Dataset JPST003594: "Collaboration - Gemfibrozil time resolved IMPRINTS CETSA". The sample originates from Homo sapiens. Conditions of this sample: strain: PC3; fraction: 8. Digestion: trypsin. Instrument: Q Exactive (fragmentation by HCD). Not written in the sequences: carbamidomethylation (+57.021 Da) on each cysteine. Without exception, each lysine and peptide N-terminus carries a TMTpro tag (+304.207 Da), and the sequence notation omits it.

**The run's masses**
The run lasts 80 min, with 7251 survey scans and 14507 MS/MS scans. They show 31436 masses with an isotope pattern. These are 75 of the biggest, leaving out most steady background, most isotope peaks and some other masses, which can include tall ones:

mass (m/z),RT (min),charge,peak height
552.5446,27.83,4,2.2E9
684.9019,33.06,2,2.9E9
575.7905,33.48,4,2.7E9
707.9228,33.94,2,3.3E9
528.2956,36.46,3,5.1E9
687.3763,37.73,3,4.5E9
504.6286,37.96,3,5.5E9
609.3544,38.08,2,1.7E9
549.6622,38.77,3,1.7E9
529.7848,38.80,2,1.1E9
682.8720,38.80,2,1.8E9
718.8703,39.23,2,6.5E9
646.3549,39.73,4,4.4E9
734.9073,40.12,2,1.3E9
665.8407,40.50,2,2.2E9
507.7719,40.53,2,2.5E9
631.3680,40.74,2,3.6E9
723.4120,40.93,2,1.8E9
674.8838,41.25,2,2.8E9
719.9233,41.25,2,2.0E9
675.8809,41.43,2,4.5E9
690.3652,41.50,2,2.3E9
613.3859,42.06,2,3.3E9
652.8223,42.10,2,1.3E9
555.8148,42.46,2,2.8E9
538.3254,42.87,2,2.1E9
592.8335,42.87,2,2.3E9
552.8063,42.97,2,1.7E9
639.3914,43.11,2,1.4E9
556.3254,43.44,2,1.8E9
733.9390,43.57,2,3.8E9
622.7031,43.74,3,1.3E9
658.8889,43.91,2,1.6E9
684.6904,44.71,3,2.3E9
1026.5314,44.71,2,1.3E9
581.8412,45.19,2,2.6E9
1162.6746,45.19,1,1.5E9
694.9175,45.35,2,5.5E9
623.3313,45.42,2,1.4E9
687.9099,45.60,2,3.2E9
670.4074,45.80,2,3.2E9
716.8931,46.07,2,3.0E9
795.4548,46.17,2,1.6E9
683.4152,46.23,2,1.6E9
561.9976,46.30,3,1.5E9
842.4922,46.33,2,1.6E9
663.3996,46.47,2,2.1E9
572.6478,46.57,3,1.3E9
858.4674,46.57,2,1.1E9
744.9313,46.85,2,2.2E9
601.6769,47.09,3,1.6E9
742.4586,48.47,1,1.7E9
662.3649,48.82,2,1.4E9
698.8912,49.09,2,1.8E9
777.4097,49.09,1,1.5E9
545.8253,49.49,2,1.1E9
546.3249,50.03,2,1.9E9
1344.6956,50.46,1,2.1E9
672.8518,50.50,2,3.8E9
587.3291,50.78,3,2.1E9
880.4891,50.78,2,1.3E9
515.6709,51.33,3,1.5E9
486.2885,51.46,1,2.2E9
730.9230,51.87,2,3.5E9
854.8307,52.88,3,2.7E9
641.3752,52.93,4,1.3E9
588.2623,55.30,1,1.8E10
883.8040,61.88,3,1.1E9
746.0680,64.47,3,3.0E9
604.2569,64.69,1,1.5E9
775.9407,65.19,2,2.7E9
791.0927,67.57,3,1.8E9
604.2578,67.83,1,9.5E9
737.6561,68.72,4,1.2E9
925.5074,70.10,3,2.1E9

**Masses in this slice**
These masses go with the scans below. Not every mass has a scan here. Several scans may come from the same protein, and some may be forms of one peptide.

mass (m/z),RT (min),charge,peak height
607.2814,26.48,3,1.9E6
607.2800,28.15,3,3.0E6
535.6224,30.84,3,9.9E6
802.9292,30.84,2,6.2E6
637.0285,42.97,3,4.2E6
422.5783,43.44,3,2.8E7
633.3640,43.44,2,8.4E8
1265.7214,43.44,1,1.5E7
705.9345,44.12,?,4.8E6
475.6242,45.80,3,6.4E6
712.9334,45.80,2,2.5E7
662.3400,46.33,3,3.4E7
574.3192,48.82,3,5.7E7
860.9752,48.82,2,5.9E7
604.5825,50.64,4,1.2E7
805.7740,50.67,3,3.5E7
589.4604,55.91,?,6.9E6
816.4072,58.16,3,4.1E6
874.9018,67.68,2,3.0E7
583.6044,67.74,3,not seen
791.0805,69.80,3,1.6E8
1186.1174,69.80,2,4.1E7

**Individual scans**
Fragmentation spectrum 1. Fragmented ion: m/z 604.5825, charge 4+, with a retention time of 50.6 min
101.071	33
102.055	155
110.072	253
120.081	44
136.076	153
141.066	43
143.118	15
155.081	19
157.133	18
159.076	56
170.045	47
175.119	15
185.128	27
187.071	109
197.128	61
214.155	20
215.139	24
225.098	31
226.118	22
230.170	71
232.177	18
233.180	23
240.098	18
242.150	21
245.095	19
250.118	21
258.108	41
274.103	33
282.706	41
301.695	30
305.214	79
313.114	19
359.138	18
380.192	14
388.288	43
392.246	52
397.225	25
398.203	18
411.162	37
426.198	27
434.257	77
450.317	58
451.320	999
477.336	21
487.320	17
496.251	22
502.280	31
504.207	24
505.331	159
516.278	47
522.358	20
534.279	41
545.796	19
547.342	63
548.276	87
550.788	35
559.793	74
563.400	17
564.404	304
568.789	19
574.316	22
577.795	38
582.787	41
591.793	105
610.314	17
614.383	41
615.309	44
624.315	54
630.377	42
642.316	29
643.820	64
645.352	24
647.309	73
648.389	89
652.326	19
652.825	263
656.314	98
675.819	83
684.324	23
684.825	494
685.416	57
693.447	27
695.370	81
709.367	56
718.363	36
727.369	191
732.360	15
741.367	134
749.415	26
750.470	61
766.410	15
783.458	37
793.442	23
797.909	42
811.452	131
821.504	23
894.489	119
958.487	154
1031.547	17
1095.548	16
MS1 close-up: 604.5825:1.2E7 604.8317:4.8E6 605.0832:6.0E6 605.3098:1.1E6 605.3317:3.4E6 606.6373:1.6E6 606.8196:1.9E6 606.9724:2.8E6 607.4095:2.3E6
Call: EITYM(ox)HSEGILAGELK (firm, 99%)
From: Glutamine--fructose-6-phosphate aminotransferase [isomerizing] 1 (GFPT1, Q06210) (or a close relative)
Identified fragments: 451.32 y1 | 564.40 y2 | 282.71 y2^2+ | 693.45 y3 | 750.47 y4 | 821.50 y5 | 434.26 b1 | 547.34 b2 | 648.39 b3 | 811.45 b4 | 958.49 b5 | 1095.55 b6 | 548.28 b6^2+ | 591.79 b7^2+ | 656.31 b8^2+ | 684.83 b9^2+ | 741.37 b10^2+ | 797.91 b11^2+ | 630.38 b3-H2O | 793.44 b4-H2O | 894.49 b5-CH4SO | 1031.55 b6-CH4SO | 582.79 b7-H2O^2+ | 647.31 b8-H2O^2+ | 675.82 b9-H2O^2+ | 732.36 b10-H2O^2+ | 783.46 a4 | 157.13 LA-CO internal | 159.08 EG-CO internal | 185.13 LA internal | 187.07 EG internal | 197.13 IT-H2O internal | 215.14 IT internal | 225.10 HS internal | 240.10 AGE-H2O internal | 242.15 LAG internal | 258.11 AGE internal | 274.10 SEG internal | 411.16 HSEG internal | 102.06 E immonium | 110.07 H immonium | 136.08 Y immonium | 305.21 whole tag

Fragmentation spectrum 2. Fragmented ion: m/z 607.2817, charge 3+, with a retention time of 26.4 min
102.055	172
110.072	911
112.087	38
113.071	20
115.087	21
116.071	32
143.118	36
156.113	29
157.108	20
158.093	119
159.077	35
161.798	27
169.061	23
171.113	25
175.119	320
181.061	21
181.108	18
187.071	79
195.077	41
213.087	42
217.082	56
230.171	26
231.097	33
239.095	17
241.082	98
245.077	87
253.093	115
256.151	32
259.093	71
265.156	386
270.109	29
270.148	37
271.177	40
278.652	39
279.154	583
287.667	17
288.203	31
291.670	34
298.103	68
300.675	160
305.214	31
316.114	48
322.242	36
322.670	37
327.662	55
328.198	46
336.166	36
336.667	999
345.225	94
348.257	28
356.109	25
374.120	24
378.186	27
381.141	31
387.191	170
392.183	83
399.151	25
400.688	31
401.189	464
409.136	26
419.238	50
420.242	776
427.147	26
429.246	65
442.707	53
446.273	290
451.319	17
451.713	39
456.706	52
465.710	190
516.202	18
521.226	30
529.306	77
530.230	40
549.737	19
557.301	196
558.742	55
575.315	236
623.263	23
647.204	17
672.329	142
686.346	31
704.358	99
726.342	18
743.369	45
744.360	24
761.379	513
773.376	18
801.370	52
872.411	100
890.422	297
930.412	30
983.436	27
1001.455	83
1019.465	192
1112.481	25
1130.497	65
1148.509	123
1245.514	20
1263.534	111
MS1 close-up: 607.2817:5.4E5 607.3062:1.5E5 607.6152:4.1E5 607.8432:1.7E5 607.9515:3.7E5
Call: DHN(deam)EEEGEETGLR (firm, 99%)
From: Leucine-rich repeat flightless-interacting protein 1 (LRRFIP1, Q32MZ4)
Identified fragments: 175.12 y1 | 288.20 y2 | 345.23 y3 | 446.27 y4 | 575.32 y5 | 704.36 y6 | 761.38 y7 | 890.42 y8 | 1019.47 y9 | 1148.51 y10 | 1263.53 y11 | 420.24 b1 | 557.30 b2 | 279.15 b2^2+ | 672.33 b3 | 336.67 b3^2+ | 801.37 b4 | 401.19 b4^2+ | 930.41 b5 | 465.71 b5^2+ | 530.23 b6^2+ | 558.74 b7^2+ | 1245.51 b8 | 623.26 b8^2+ | 157.11 y1-H2O | 158.09 y1-NH3 | 271.18 y2-NH3 | 328.20 y3-NH3 | 429.25 y4-NH3 | 686.35 y6-H2O | 743.37 y7-H2O | 744.36 y7-NH3 | 872.41 y8-H2O | 1001.46 y9-H2O | 1130.50 y10-H2O | 270.15 b2-H2O^2+ | 327.66 b3-H2O^2+ | 392.18 b4-H2O^2+ | 456.71 b5-H2O^2+ | 521.23 b6-H2O^2+ | 549.74 b7-H2O^2+ | 529.31 a2 | 773.38 a4 | 143.12 GL-CO internal | 159.08 TG internal | 169.06 EG-H2O internal | 171.11 GL internal | 187.07 EG internal | 213.09 ET-H2O internal | 217.08 N(deam)E-CO internal | 231.10 ET internal | 241.08 EE-H2O internal | 245.08 N(deam)E internal | 253.09 HN(deam) internal | 259.09 EE internal | 298.10 EEG-H2O internal | 316.11 EEG internal | 356.11 N(deam)EE-H2O internal | 374.12 N(deam)EE internal | 102.06 E immonium | 110.07 H immonium | 112.09 R-NH3 immonium | 305.21 whole tag

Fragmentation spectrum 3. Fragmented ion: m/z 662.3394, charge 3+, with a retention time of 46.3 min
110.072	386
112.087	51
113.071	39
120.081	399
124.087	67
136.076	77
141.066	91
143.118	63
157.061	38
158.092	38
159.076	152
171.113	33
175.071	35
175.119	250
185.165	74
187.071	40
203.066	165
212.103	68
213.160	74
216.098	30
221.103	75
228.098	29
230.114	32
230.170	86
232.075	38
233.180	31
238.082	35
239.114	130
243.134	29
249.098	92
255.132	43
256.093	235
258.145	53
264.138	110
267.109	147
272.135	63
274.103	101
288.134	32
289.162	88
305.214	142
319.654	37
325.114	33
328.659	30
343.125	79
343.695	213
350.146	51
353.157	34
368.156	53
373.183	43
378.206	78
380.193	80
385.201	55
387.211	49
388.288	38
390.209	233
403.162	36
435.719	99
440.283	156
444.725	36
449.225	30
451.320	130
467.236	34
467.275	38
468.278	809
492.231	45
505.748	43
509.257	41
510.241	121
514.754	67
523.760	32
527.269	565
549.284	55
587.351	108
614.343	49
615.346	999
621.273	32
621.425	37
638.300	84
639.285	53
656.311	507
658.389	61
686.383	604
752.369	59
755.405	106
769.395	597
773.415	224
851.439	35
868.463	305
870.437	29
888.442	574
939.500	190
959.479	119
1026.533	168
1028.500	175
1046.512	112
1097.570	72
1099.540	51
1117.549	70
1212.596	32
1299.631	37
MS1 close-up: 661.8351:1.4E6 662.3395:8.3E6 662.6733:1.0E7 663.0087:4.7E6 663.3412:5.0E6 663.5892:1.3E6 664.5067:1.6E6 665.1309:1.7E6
Call: YFASDASAVIEHTNR (firm, 99%)
From: Glutamine--fructose-6-phosphate aminotransferase [isomerizing] 1 (GFPT1, Q06210)
Identified fragments: 175.12 y1 | 289.16 y2 | 390.21 y3 | 527.27 y4 | 264.14 y4^2+ | 656.31 y5 | 328.66 y5^2+ | 769.40 y6 | 385.20 y6^2+ | 868.46 y7 | 939.50 y8 | 1026.53 y9 | 1097.57 y10 | 549.28 y10^2+ | 1212.60 y11 | 1299.63 y12 | 468.28 b1 | 615.35 b2 | 686.38 b3 | 773.42 b4 | 888.44 b5 | 959.48 b6 | 1046.51 b7 | 1117.55 b8 | 158.09 y1-NH3 | 272.14 y2-NH3 | 373.18 y3-NH3 | 509.26 y4-H2O | 510.24 y4-NH3 | 255.13 y4-H2O^2+ | 638.30 y5-H2O | 639.29 y5-NH3 | 319.65 y5-H2O^2+ | 752.37 y6-NH3 | 851.44 y7-NH3 | 755.41 b4-H2O | 870.44 b5-H2O | 1028.50 b7-H2O | 1099.54 b8-H2O | 440.28 a1 | 587.35 a2 | 658.39 a3 | 141.07 AS-H2O internal | 143.12 AV-CO internal | 159.08 AS internal | 171.11 AV internal | 175.07 SD-CO internal | 185.17 VI-CO internal | 187.07 DA internal | 203.07 SD internal | 212.10 ASA-H2O internal | 213.16 VI internal | 216.10 TN internal | 221.10 HT-H2O internal | 230.11 ASA internal | 239.11 HT internal | 243.13 IE internal | 249.10 EH-H2O internal | 256.09 ASD-H2O internal | 258.15 SAV internal | 267.11 EH internal | 274.10 ASD internal | 350.15 EHT-H2O internal | 353.16 HTN internal | 368.16 EHT internal | 380.19 IEH internal | 110.07 H immonium | 112.09 R-NH3 immonium | 120.08 F immonium | 136.08 Y immonium | 305.21 whole tag

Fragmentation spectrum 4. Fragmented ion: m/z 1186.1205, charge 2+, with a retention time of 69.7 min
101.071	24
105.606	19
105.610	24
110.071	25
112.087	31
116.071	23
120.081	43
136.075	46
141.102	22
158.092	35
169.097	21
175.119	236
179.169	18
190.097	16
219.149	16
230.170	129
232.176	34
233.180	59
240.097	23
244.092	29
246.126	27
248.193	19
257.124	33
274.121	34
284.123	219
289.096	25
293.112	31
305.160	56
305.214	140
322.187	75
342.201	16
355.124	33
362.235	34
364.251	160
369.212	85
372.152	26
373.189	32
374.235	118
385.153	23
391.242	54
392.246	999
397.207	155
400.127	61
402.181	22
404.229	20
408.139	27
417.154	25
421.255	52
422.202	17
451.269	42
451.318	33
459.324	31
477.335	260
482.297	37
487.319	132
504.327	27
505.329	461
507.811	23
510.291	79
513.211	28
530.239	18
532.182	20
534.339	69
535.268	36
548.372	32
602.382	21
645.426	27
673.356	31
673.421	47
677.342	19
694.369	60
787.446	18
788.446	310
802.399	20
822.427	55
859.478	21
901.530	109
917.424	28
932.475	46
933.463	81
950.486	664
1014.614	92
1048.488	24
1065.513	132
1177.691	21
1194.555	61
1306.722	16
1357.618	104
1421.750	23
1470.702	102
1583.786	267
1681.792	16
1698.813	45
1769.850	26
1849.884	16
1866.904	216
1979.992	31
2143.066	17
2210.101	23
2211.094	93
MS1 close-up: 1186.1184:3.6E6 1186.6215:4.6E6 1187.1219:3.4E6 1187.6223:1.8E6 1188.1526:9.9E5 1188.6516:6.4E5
Call: SLPADILYEDQQCLVFR (firm, 99%)
From: Adenosine 5'-monophosphoramidase HINT2 (HINT2, Q9BX68)
Identified fragments: 175.12 y1 | 322.19 y2 | 421.26 y3 | 534.34 y4 | 694.37 y5 | 822.43 y6 | 950.49 y7 | 1065.51 y8 | 1194.56 y9 | 1357.62 y10 | 1470.70 y11 | 1583.79 y12 | 1698.81 y13 | 1769.85 y14 | 1866.90 y15 | 1979.99 y16 | 392.25 b1 | 505.33 b2 | 602.38 b3 | 673.42 b4 | 788.45 b5 | 901.53 b6 | 1014.61 b7 | 1306.72 b9 | 1421.75 b10 | 158.09 y1-NH3 | 305.16 y2-NH3 | 404.23 y3-NH3 | 677.34 y5-NH3 | 933.46 y7-NH3 | 1048.49 y8-NH3 | 1681.79 y13-NH3 | 1849.88 y15-NH3 | 487.32 b2-H2O | 364.25 a1 | 477.34 a2 | 645.43 a4 | 141.10 PA-CO internal | 169.10 PA internal | 244.09 DQ internal | 246.13 CL-CO internal | 257.12 QQ internal | 274.12 CL internal | 284.12 PAD internal | 289.10 QC internal | 293.11 YE internal | 342.20 DIL internal | 372.15 DQQ internal | 373.19 CLV internal | 397.21 LPAD internal | 402.18 QCL internal | 408.14 YED internal | 417.15 QQC internal | 510.29 PADIL internal | 530.24 QQCL internal | 532.18 DQQC internal | 673.36 PADILY internal | 101.07 Q immonium | 112.09 R-NH3 immonium | 120.08 F immonium | 136.08 Y immonium | 305.21 whole tag

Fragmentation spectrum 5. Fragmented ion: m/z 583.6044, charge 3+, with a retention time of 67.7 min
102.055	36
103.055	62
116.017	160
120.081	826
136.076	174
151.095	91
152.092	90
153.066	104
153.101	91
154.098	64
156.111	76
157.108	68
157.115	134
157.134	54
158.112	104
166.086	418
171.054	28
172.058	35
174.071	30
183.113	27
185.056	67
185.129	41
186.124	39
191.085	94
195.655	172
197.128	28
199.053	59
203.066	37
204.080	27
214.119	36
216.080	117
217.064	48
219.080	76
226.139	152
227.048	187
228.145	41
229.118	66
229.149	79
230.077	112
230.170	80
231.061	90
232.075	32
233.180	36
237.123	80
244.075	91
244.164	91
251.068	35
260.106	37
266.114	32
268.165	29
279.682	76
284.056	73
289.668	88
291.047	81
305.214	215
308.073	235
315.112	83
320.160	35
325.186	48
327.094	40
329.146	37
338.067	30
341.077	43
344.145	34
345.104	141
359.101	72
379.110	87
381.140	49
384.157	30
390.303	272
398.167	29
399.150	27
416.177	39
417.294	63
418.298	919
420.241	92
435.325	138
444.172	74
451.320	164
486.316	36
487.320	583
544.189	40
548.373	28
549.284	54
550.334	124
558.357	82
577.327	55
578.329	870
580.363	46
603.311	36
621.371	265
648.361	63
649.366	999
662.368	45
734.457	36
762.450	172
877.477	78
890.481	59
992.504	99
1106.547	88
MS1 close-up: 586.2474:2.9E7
Call: ICALDDNVCM(ox)AF (firm, 99%)
From: Proteasome subunit alpha type-7 (PSMA7, O14818)
Identified fragments: 166.09 y1 | 237.12 y2 | 384.16 y3 | 544.19 y4 | 418.30 b1 | 578.33 b2 | 649.37 b3 | 762.45 b4 | 877.48 b5 | 992.50 b6 | 1106.55 b7 | 320.16 y3-CH4SO | 390.30 a1 | 550.33 a2 | 621.37 a3 | 734.46 a4 | 157.13 AL-CO internal | 185.13 AL internal | 186.12 NV-CO internal | 191.09 M(ox)A-CO internal | 203.07 DD-CO internal | 204.08 CA-CO internal | 214.12 NV internal | 219.08 M(ox)A internal | 229.12 LD internal | 230.08 DN internal | 231.06 DD internal | 232.08 CA internal | 260.11 VC internal | 308.07 CM(ox) internal | 329.15 DNV internal | 344.15 LDD internal | 345.10 DDN internal | 379.11 CM(ox)A internal | 444.17 DDNV internal | 120.08 F immonium | 305.21 whole tag

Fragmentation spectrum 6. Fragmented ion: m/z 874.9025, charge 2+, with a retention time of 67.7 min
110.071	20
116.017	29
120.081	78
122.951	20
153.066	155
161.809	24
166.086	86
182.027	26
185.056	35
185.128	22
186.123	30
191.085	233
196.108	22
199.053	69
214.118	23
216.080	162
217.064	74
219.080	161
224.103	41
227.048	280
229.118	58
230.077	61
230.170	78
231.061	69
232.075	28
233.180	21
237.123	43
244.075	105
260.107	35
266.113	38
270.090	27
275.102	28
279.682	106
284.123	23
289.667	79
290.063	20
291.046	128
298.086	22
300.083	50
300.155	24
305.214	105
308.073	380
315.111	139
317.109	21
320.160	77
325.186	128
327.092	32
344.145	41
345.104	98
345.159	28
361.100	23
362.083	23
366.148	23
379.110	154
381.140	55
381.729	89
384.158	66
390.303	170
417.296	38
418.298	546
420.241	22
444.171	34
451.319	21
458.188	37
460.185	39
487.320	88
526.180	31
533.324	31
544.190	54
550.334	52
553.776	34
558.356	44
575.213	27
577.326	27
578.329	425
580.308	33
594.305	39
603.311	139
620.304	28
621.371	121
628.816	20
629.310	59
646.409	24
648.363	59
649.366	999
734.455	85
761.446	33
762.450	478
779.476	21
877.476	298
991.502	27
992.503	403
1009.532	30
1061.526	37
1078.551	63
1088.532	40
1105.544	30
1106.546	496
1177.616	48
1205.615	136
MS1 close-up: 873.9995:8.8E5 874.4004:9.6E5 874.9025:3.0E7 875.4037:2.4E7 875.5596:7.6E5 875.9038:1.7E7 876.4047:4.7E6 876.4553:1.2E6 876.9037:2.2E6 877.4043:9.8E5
Same neutral mass as scan 5, in a different charge state and at about the same time. Recurring here: scan 5's b4, b5, b6, b7, y1, y2, y3 and y4.
Call: ICALDDNVCM(ox)AF (firm, 99%)
From: Proteasome subunit alpha type-7 (PSMA7, O14818)
Identified fragments: 166.09 y1 | 237.12 y2 | 384.16 y3 | 544.19 y4 | 418.30 b1 | 578.33 b2 | 649.37 b3 | 762.45 b4 | 877.48 b5 | 992.50 b6 | 1106.55 b7 | 1205.62 b8 | 320.16 y3-CH4SO | 366.15 y3-H2O | 526.18 y4-H2O | 1088.53 b7-H2O | 390.30 a1 | 550.33 a2 | 621.37 a3 | 734.46 a4 | 1078.55 a7 | 1177.62 a8 | 185.13 AL internal | 186.12 NV-CO internal | 191.09 M(ox)A-CO internal | 214.12 NV internal | 219.08 M(ox)A internal | 229.12 LD internal | 230.08 DN internal | 231.06 DD internal | 232.08 CA internal | 260.11 VC internal | 300.16 ALD internal | 308.07 CM(ox) internal | 344.15 LDD internal | 345.10 DDN internal | 345.16 CAL internal | 379.11 CM(ox)A internal | 444.17 DDNV internal | 458.19 LDDN internal | 460.19 CALD internal | 120.08 F immonium | 305.21 whole tag

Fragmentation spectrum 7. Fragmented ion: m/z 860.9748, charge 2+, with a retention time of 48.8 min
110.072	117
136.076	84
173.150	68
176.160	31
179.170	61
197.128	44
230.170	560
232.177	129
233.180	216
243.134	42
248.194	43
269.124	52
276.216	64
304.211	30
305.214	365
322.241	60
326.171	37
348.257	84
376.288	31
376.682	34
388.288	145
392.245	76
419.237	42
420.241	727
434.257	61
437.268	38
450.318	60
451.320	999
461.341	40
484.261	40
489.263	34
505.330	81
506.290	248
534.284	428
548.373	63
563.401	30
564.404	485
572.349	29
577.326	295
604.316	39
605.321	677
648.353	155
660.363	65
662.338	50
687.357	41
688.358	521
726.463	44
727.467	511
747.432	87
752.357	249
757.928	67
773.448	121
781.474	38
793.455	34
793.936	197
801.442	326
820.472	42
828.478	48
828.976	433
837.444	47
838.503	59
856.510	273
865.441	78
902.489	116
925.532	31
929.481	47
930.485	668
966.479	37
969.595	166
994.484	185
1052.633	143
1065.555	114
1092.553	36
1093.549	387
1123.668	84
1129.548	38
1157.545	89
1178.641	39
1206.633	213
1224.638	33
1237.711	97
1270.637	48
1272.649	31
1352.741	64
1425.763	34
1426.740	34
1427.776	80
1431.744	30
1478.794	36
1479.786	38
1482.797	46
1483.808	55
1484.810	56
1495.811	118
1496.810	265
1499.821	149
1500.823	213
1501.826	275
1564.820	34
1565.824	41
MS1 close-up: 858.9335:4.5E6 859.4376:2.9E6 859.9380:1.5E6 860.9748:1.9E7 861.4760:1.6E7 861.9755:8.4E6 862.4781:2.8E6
Call: DNAM(ox)LEYLK (firm, 99%)
From: Ezrin (EZR, P15311)
Identified fragments: 451.32 y1 | 564.40 y2 | 727.47 y3 | 856.51 y4 | 969.60 y5 | 420.24 b1 | 534.28 b2 | 605.32 b3 | 752.36 b4 | 865.44 b5 | 994.48 b6 | 1157.55 b7 | 1270.64 b8 | 838.50 y4-H2O | 1052.63 y6-CH4SO | 1123.67 y7-CH4SO | 1237.71 y8-CH4SO | 688.36 b4-CH4SO | 801.44 b5-CH4SO | 930.49 b6-CH4SO | 1093.55 b7-CH4SO | 1206.63 b8-CH4SO | 392.25 a1 | 506.29 a2 | 577.33 a3 | 837.44 a5 | 1129.55 a7 | 828.98 precursor-CH4SO^2+ | 136.08 Y immonium | 305.21 whole tag

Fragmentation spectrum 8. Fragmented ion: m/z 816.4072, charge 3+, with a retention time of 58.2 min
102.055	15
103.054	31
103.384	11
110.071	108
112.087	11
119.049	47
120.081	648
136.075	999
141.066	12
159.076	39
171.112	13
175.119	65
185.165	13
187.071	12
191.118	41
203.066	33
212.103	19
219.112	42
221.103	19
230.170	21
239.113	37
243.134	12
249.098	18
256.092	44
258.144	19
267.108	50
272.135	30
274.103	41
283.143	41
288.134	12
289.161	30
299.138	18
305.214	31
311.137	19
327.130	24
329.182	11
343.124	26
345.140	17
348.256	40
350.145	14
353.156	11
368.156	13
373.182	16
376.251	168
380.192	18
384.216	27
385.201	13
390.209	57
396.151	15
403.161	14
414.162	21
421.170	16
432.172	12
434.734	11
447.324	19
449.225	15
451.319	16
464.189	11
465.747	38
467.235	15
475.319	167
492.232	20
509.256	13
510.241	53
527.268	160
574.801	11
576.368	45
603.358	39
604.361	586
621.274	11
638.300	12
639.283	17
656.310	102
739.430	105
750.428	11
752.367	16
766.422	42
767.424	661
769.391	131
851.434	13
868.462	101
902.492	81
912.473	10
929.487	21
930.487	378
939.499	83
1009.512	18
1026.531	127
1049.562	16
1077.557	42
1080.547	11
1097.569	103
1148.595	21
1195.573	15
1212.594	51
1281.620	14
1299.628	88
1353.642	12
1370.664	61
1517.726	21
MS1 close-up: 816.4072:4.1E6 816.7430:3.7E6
Against scan 3, the neutral mass is about 462.20 Da heavier. Recurring here: scan 3's y6, y6^2+, y7, y8, y9, y10, y11 and y12. Moved by the same mass: that scan's b1 to 930.49 (b5 here), b2 to 1077.56 (b6 here), b3 to 1148.60 (b7 here).
Call: AVEYYFASDASAVIEHTNR (firm, 99%)
From: Glutamine--fructose-6-phosphate aminotransferase [isomerizing] 1 (GFPT1, Q06210)
Identified fragments: 175.12 y1 | 289.16 y2 | 390.21 y3 | 527.27 y4 | 656.31 y5 | 769.39 y6 | 385.20 y6^2+ | 868.46 y7 | 434.73 y7^2+ | 939.50 y8 | 1026.53 y9 | 1097.57 y10 | 1212.59 y11 | 1299.63 y12 | 1370.66 y13 | 1517.73 y14 | 376.25 b1 | 475.32 b2 | 604.36 b3 | 767.42 b4 | 930.49 b5 | 1077.56 b6 | 1148.60 b7 | 272.14 y2-NH3 | 373.18 y3-NH3 | 509.26 y4-H2O | 510.24 y4-NH3 | 638.30 y5-H2O | 639.28 y5-NH3 | 752.37 y6-NH3 | 851.43 y7-NH3 | 1009.51 y9-NH3 | 1080.55 y10-NH3 | 1195.57 y11-NH3 | 1281.62 y12-H2O | 1353.64 y13-NH3 | 912.47 b5-H2O | 348.26 a1 | 447.32 a2 | 576.37 a3 | 739.43 a4 | 902.49 a5 | 1049.56 a6 | 141.07 AS-H2O internal | 159.08 AS internal | 171.11 AV internal | 187.07 DA internal | 191.12 FA-CO internal | 203.07 SD internal | 219.11 FA internal | 221.10 HT-H2O internal | 239.11 HT internal | 243.13 IE internal | 249.10 EH-H2O internal | 256.09 ASD-H2O internal | 258.14 SAV internal | 267.11 EH internal | 274.10 ASD internal | 283.14 YF-CO internal | 311.14 YF internal | 329.18 ASAV internal | 345.14 ASDA internal | 350.15 EHT-H2O internal | 353.16 HTN internal | 368.16 EHT internal | 380.19 IEH internal | 421.17 FASD internal | 102.06 E immonium | 110.07 H immonium | 112.09 R-NH3 immonium | 120.08 F immonium | 136.08 Y immonium | 305.21 whole tag

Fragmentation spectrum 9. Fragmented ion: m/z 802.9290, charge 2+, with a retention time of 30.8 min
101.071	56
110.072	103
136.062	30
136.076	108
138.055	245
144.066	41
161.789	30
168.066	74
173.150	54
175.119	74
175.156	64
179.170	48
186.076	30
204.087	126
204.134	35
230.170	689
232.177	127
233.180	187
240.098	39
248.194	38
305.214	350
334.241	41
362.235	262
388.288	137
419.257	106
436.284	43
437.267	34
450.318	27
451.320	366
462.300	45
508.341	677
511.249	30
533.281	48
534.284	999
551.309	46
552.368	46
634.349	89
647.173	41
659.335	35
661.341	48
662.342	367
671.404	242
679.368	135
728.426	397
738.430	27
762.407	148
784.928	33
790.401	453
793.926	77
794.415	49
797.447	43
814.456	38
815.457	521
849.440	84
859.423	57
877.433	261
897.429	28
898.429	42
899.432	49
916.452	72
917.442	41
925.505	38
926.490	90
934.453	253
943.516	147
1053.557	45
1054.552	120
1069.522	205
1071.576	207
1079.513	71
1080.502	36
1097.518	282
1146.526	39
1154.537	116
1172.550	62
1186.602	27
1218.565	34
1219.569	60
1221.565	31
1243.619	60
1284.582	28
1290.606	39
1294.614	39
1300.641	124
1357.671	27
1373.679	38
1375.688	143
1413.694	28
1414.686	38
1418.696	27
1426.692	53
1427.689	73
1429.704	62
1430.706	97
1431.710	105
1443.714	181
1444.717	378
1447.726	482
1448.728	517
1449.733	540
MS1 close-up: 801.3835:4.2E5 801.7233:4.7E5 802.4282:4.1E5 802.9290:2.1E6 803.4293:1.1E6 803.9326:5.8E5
Call: GGDQQSGYGK (firm, 99%)
From: a variant or close relative of Heterogeneous nuclear ribonucleoprotein D0 (HNRNPD, Q14103)
Identified fragments: 451.32 y1 | 508.34 y2 | 671.40 y3 | 728.43 y4 | 815.46 y5 | 943.52 y6 | 1071.58 y7 | 1186.60 y8 | 1243.62 y9 | 362.24 b1 | 419.26 b2 | 534.28 b3 | 662.34 b4 | 790.40 b5 | 877.43 b6 | 934.45 b7 | 1097.52 b8 | 1154.54 b9 | 797.45 y5-H2O | 925.51 y6-H2O | 926.49 y6-NH3 | 1053.56 y7-H2O | 1054.55 y7-NH3 | 859.42 b6-H2O | 916.45 b7-H2O | 1079.51 b8-H2O | 334.24 a1 | 634.35 a4 | 762.41 a5 | 849.44 a6 | 1069.52 a8 | 793.93 precursor-H2O^2+ | 794.42 precursor-NH3^2+ | 101.07 Q immonium | 136.08 Y immonium | 305.21 whole tag

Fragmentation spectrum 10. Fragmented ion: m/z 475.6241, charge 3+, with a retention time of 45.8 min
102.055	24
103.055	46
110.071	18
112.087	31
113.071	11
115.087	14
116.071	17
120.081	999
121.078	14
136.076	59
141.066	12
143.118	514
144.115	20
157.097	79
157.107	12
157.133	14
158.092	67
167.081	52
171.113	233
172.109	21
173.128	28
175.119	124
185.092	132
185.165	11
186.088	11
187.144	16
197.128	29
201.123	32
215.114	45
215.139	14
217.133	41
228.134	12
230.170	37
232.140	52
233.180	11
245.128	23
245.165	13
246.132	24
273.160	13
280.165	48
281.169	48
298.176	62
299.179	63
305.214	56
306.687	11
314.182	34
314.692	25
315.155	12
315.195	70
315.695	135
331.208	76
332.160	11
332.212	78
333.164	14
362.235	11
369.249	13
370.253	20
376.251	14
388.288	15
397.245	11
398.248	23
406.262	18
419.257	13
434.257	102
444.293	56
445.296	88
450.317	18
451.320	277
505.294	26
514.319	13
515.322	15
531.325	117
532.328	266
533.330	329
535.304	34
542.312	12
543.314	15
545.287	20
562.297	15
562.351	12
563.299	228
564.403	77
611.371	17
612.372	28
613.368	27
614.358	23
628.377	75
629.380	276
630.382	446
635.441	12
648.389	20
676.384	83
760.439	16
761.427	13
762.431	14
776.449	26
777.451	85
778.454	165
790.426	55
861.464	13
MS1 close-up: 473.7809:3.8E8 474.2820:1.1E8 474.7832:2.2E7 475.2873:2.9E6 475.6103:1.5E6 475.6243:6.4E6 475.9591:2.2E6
Call: EELNALK (good, 90%)
From: Leucine-rich repeat flightless-interacting protein 1 (LRRFIP1, Q32MZ4)
Identified fragments: 451.32 y1 | 564.40 y2 | 635.44 y3 | 331.21 y6^3+ | 434.26 b1 | 563.30 b2 | 676.38 b3 | 790.43 b4 | 861.46 b5 | 545.29 b2-H2O | 406.26 a1 | 535.30 a2 | 648.39 a3 | 762.43 a4 | 102.06 E immonium | 305.21 whole tag

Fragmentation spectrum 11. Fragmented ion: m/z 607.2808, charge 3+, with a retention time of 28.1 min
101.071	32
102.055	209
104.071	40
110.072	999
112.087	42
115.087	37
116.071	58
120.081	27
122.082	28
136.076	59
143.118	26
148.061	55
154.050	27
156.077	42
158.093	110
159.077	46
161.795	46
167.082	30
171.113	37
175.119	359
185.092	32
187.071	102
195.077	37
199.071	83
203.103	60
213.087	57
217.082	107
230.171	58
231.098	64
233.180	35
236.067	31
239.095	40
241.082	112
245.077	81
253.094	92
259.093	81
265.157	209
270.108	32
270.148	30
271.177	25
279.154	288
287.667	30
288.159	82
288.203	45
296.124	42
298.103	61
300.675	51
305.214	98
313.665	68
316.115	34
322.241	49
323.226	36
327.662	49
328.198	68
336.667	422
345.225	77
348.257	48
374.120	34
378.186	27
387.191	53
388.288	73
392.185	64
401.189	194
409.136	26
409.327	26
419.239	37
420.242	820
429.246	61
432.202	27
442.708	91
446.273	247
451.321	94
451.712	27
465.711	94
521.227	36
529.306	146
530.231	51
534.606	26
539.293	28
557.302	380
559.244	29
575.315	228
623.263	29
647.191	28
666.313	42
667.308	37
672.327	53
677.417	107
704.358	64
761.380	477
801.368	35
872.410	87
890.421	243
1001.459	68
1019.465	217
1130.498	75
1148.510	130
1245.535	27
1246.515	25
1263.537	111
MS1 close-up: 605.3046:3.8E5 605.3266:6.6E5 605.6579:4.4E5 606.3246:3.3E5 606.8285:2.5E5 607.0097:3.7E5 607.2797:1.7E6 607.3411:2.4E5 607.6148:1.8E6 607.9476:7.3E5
Same precursor as scan 2, but 2 min later. The peaks in common include scan 2's y4, y5, y6, y7, y8, y9, y10 and y11.
Call: DHN(deam)EEEGEETGLR (firm, 99%)
From: Leucine-rich repeat flightless-interacting protein 1 (LRRFIP1, Q32MZ4)
Identified fragments: 175.12 y1 | 288.20 y2 | 345.23 y3 | 446.27 y4 | 575.32 y5 | 288.16 y5^2+ | 704.36 y6 | 761.38 y7 | 890.42 y8 | 1019.47 y9 | 1148.51 y10 | 1263.54 y11 | 420.24 b1 | 557.30 b2 | 279.15 b2^2+ | 672.33 b3 | 336.67 b3^2+ | 801.37 b4 | 401.19 b4^2+ | 465.71 b5^2+ | 530.23 b6^2+ | 623.26 b8^2+ | 158.09 y1-NH3 | 271.18 y2-NH3 | 328.20 y3-NH3 | 429.25 y4-NH3 | 872.41 y8-H2O | 1001.46 y9-H2O | 1130.50 y10-H2O | 1246.52 y11-NH3 | 539.29 b2-H2O | 270.15 b2-H2O^2+ | 327.66 b3-H2O^2+ | 392.19 b4-H2O^2+ | 521.23 b6-H2O^2+ | 529.31 a2 | 143.12 GL-CO internal | 159.08 TG internal | 171.11 GL internal | 187.07 EG internal | 203.10 ET-CO internal | 213.09 ET-H2O internal | 217.08 N(deam)E-CO internal | 231.10 ET internal | 241.08 EE-H2O internal | 245.08 N(deam)E internal | 253.09 HN(deam) internal | 259.09 EE internal | 298.10 EEG-H2O internal | 316.12 EEG internal | 374.12 N(deam)EE internal | 102.06 E immonium | 110.07 H immonium | 112.09 R-NH3 immonium | 305.21 whole tag

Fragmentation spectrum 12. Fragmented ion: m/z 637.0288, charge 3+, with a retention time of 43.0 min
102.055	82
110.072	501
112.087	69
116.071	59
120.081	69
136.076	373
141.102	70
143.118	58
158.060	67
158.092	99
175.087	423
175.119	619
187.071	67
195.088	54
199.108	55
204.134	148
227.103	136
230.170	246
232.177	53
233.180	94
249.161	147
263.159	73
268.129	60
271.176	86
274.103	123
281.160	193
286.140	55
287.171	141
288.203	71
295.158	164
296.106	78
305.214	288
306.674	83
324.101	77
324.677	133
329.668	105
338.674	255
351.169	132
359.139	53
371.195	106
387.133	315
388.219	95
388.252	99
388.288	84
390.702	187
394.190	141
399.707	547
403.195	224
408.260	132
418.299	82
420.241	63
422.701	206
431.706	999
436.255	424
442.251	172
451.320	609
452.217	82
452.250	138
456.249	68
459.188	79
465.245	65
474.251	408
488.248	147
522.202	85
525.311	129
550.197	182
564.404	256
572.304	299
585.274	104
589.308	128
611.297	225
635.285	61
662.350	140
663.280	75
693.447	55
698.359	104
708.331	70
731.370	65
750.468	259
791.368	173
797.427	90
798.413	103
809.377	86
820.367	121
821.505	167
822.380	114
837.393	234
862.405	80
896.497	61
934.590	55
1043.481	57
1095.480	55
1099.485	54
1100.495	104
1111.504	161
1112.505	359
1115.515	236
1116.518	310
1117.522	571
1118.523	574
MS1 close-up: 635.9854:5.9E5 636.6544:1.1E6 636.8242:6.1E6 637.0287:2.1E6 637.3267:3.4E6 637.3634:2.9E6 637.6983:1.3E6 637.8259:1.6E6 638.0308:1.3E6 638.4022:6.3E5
Relative to scan 1, this peptide measures about 506.24 Da lighter. Recurring here: that scan's y1, y2, y3, y4 and y5. Shifted by that mass, divided by the ion's charge: scan 1's b5 to 452.25 (b1 here), b6 to 589.31 (b2 here), b6^2+ to 295.16 (b2^2+ here), b7^2+ to 338.67 (b3^2+ here), b8^2+ to 403.20 (b4^2+ here).
Call: M(ox)HSEGILAGELK (good, 95%)
From: Glutamine--fructose-6-phosphate aminotransferase [isomerizing] 1 (GFPT1, Q06210) (or a close relative)
Identified fragments: 451.32 y1 | 564.40 y2 | 693.45 y3 | 750.47 y4 | 821.51 y5 | 934.59 y6 | 452.25 b1 | 589.31 b2 | 295.16 b2^2+ | 338.67 b3^2+ | 403.20 b4^2+ | 862.41 b5 | 431.71 b5^2+ | 488.25 b6^2+ | 525.31 b2-CH4SO | 329.67 b3-H2O^2+ | 394.19 b4-H2O^2+ | 422.70 b5-H2O^2+ | 274.10 SEG internal | 371.20 LAGE internal | 102.06 E immonium | 110.07 H immonium | 305.21 whole tag

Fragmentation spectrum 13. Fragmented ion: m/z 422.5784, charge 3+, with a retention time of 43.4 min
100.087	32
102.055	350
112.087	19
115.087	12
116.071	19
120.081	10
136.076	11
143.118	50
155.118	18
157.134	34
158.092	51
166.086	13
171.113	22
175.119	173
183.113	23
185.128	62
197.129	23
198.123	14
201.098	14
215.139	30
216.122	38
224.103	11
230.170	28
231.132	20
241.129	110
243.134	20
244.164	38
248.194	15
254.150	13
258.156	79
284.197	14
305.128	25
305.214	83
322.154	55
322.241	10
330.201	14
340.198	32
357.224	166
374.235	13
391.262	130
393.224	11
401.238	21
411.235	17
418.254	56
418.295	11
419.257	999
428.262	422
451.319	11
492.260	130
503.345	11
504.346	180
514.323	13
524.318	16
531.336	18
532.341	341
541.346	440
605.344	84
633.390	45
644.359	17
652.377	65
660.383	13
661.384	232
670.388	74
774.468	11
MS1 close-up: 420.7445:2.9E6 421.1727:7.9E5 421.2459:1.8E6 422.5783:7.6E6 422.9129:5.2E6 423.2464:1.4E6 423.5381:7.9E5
Call: NIELAVM(ox)R (firm, 99%)
From: Proteasome subunit alpha type-7 (PSMA7, O14818)
Identified fragments: 175.12 y1 | 322.15 y2 | 492.26 y4 | 605.34 y5 | 419.26 b1 | 532.34 b2 | 661.38 b3 | 774.47 b4 | 158.09 y1-NH3 | 258.16 y2-CH4SO | 305.13 y2-NH3 | 357.22 y3-CH4SO | 428.26 y4-CH4SO | 541.35 y5-CH4SO | 670.39 y6-CH4SO | 644.36 b3-NH3 | 391.26 a1 | 504.35 a2 | 633.39 a3 | 143.12 AV-CO internal | 157.13 LA-CO internal | 171.11 AV internal | 185.13 LA internal | 215.14 IE-CO internal | 243.13 IE internal | 284.20 LAV internal | 102.06 E immonium | 112.09 R-NH3 immonium | 305.21 whole tag

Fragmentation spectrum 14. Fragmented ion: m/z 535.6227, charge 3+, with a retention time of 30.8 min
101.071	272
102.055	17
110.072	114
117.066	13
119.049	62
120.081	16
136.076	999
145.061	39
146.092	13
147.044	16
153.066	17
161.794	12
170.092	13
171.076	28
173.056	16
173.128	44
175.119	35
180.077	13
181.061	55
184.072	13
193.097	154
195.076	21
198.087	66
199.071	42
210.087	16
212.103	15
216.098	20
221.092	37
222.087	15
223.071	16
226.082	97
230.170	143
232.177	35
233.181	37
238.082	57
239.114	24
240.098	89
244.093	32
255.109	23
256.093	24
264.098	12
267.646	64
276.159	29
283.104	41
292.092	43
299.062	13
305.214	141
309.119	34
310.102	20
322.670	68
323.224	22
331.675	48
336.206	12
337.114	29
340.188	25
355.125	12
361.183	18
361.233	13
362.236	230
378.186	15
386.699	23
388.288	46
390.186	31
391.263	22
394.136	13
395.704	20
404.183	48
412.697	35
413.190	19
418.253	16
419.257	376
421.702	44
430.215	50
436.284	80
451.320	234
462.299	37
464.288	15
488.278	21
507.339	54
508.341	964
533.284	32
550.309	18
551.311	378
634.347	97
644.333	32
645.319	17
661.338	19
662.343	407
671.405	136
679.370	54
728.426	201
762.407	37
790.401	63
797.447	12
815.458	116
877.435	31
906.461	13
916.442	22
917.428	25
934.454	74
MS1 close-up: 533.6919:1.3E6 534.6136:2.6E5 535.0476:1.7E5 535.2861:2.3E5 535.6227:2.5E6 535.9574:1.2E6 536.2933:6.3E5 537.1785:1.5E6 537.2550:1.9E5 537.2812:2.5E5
The same neutral mass as scan 9, in a different charge state and at about the same time. The peaks in common include scan 9's b5, b6, b7, y1, y2, y3, y4 and y5.
Call: GGDQQSGYGK (firm, 99%)
From: a variant or close relative of Heterogeneous nuclear ribonucleoprotein D0 (HNRNPD, Q14103)
Identified fragments: 451.32 y1 | 508.34 y2 | 671.41 y3 | 336.21 y3^2+ | 728.43 y4 | 815.46 y5 | 362.24 b1 | 419.26 b2 | 662.34 b4 | 790.40 b5 | 877.44 b6 | 934.45 b7 | 797.45 y5-H2O | 644.33 b4-H2O | 645.32 b4-NH3 | 916.44 b7-H2O | 917.43 b7-NH3 | 391.26 a2 | 634.35 a4 | 762.41 a5 | 906.46 a7 | 117.07 SG-CO internal | 145.06 SG internal | 173.06 GD internal | 193.10 GY-CO internal | 198.09 QS-H2O internal | 216.10 QS internal | 221.09 GY internal | 244.09 DQ internal | 101.07 Q immonium | 136.08 Y immonium | 305.21 whole tag

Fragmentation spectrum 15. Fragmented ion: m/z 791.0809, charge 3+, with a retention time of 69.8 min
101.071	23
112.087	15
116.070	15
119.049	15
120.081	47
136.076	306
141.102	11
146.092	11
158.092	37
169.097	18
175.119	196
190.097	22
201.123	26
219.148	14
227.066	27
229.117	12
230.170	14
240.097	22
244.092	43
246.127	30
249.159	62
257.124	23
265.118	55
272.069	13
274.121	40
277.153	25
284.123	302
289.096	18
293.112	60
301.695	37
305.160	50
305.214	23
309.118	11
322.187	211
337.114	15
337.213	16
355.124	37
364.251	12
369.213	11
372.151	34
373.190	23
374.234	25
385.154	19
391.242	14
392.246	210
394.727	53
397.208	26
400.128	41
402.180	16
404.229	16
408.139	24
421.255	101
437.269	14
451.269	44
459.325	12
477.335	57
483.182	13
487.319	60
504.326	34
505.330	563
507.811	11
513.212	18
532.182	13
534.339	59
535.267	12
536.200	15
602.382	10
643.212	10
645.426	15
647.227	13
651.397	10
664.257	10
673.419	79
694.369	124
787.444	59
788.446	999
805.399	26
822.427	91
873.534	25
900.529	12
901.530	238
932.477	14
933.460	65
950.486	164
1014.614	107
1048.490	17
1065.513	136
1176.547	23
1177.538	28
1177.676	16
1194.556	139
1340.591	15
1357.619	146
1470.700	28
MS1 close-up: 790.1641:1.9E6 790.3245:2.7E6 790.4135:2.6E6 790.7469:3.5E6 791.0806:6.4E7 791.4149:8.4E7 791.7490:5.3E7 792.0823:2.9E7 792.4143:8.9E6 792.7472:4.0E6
Same neutral mass as scan 4, in a different charge state and at about the same time. Shared peaks include that scan's y4, y5, y6, y7, y8, y9, y10 and y11.
Call: SLPADILYEDQQCLVFR (firm, 99%)
From: Adenosine 5'-monophosphoramidase HINT2 (HINT2, Q9BX68)
Identified fragments: 175.12 y1 | 322.19 y2 | 421.26 y3 | 534.34 y4 | 694.37 y5 | 822.43 y6 | 950.49 y7 | 1065.51 y8 | 1194.56 y9 | 1357.62 y10 | 1470.70 y11 | 392.25 b1 | 505.33 b2 | 602.38 b3 | 673.42 b4 | 788.45 b5 | 901.53 b6 | 1014.61 b7 | 1177.68 b8 | 158.09 y1-NH3 | 305.16 y2-NH3 | 404.23 y3-NH3 | 805.40 y6-NH3 | 933.46 y7-NH3 | 1048.49 y8-NH3 | 1176.55 y9-H2O | 1177.54 y9-NH3 | 1340.59 y10-NH3 | 487.32 b2-H2O | 364.25 a1 | 477.34 a2 | 645.43 a4 | 873.53 a6 | 141.10 PA-CO internal | 169.10 PA internal | 201.12 DI-CO internal | 229.12 DI internal | 244.09 DQ internal | 246.13 CL-CO internal | 249.16 LY-CO internal | 257.12 QQ internal | 265.12 YE-CO internal | 274.12 CL internal | 277.15 LY internal | 284.12 PAD internal | 289.10 QC internal | 293.11 YE internal | 372.15 DQQ internal | 373.19 CLV internal | 397.21 LPAD internal | 402.18 QCL internal | 408.14 YED internal | 532.18 DQQC internal | 536.20 YEDQ internal | 101.07 Q immonium | 112.09 R-NH3 immonium | 120.08 F immonium | 136.08 Y immonium | 305.21 whole tag

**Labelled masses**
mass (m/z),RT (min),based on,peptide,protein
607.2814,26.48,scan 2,DHN(deam)EEEGEETGLR,LRRFIP1
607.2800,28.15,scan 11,DHN(deam)EEEGEETGLR,LRRFIP1
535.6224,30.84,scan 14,GGDQQSGYGK,a variant or close relative of HNRNPD
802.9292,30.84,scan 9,GGDQQSGYGK,a variant or close relative of HNRNPD
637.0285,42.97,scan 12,M(ox)HSEGILAGELK,GFPT1 (or a close relative)
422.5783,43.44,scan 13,NIELAVM(ox)R,PSMA7
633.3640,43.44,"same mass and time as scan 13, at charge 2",NIELAVM(ox)R,PSMA7
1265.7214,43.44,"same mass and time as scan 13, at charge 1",NIELAVM(ox)R,PSMA7
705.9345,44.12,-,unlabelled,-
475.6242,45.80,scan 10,EELNALK,LRRFIP1
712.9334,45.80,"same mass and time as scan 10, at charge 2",EELNALK,LRRFIP1
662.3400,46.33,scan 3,YFASDASAVIEHTNR,GFPT1
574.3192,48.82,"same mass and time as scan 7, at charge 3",DNAM(ox)LEYLK,EZR
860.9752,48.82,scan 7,DNAM(ox)LEYLK,EZR
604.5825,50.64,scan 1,EITYM(ox)HSEGILAGELK,GFPT1 (or a close relative)
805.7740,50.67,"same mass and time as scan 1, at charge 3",EITYM(ox)HSEGILAGELK,GFPT1 (or a close relative)
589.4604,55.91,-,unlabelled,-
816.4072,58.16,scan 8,AVEYYFASDASAVIEHTNR,GFPT1
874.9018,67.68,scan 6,ICALDDNVCM(ox)AF,PSMA7
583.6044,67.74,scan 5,ICALDDNVCM(ox)AF,PSMA7
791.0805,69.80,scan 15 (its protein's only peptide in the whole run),SLPADILYEDQQCLVFR,HINT2 (rests on one peptide)
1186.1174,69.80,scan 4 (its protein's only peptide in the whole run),SLPADILYEDQQCLVFR,HINT2 (rests on one peptide)

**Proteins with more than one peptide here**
- Scans 1, 3, 8 and 12: 4 peptides of Glutamine--fructose-6-phosphate aminotransferase [isomerizing] 1 (GFPT1, Q06210). These scans cover residues 272-290 and 579-594 of its 699 residues. 2 of the peptides could also come from a close relative.
- Scans 2, 10 and 11: 2 peptides of Leucine-rich repeat flightless-interacting protein 1 (LRRFIP1, Q32MZ4). These scans cover residues 283-289 and 497-509 of its 808 residues.
- Scans 5, 6 and 13: 2 peptides of Proteasome subunit alpha type-7 (PSMA7, O14818). These scans cover residues 62-73 and 205-212 of its 248 residues.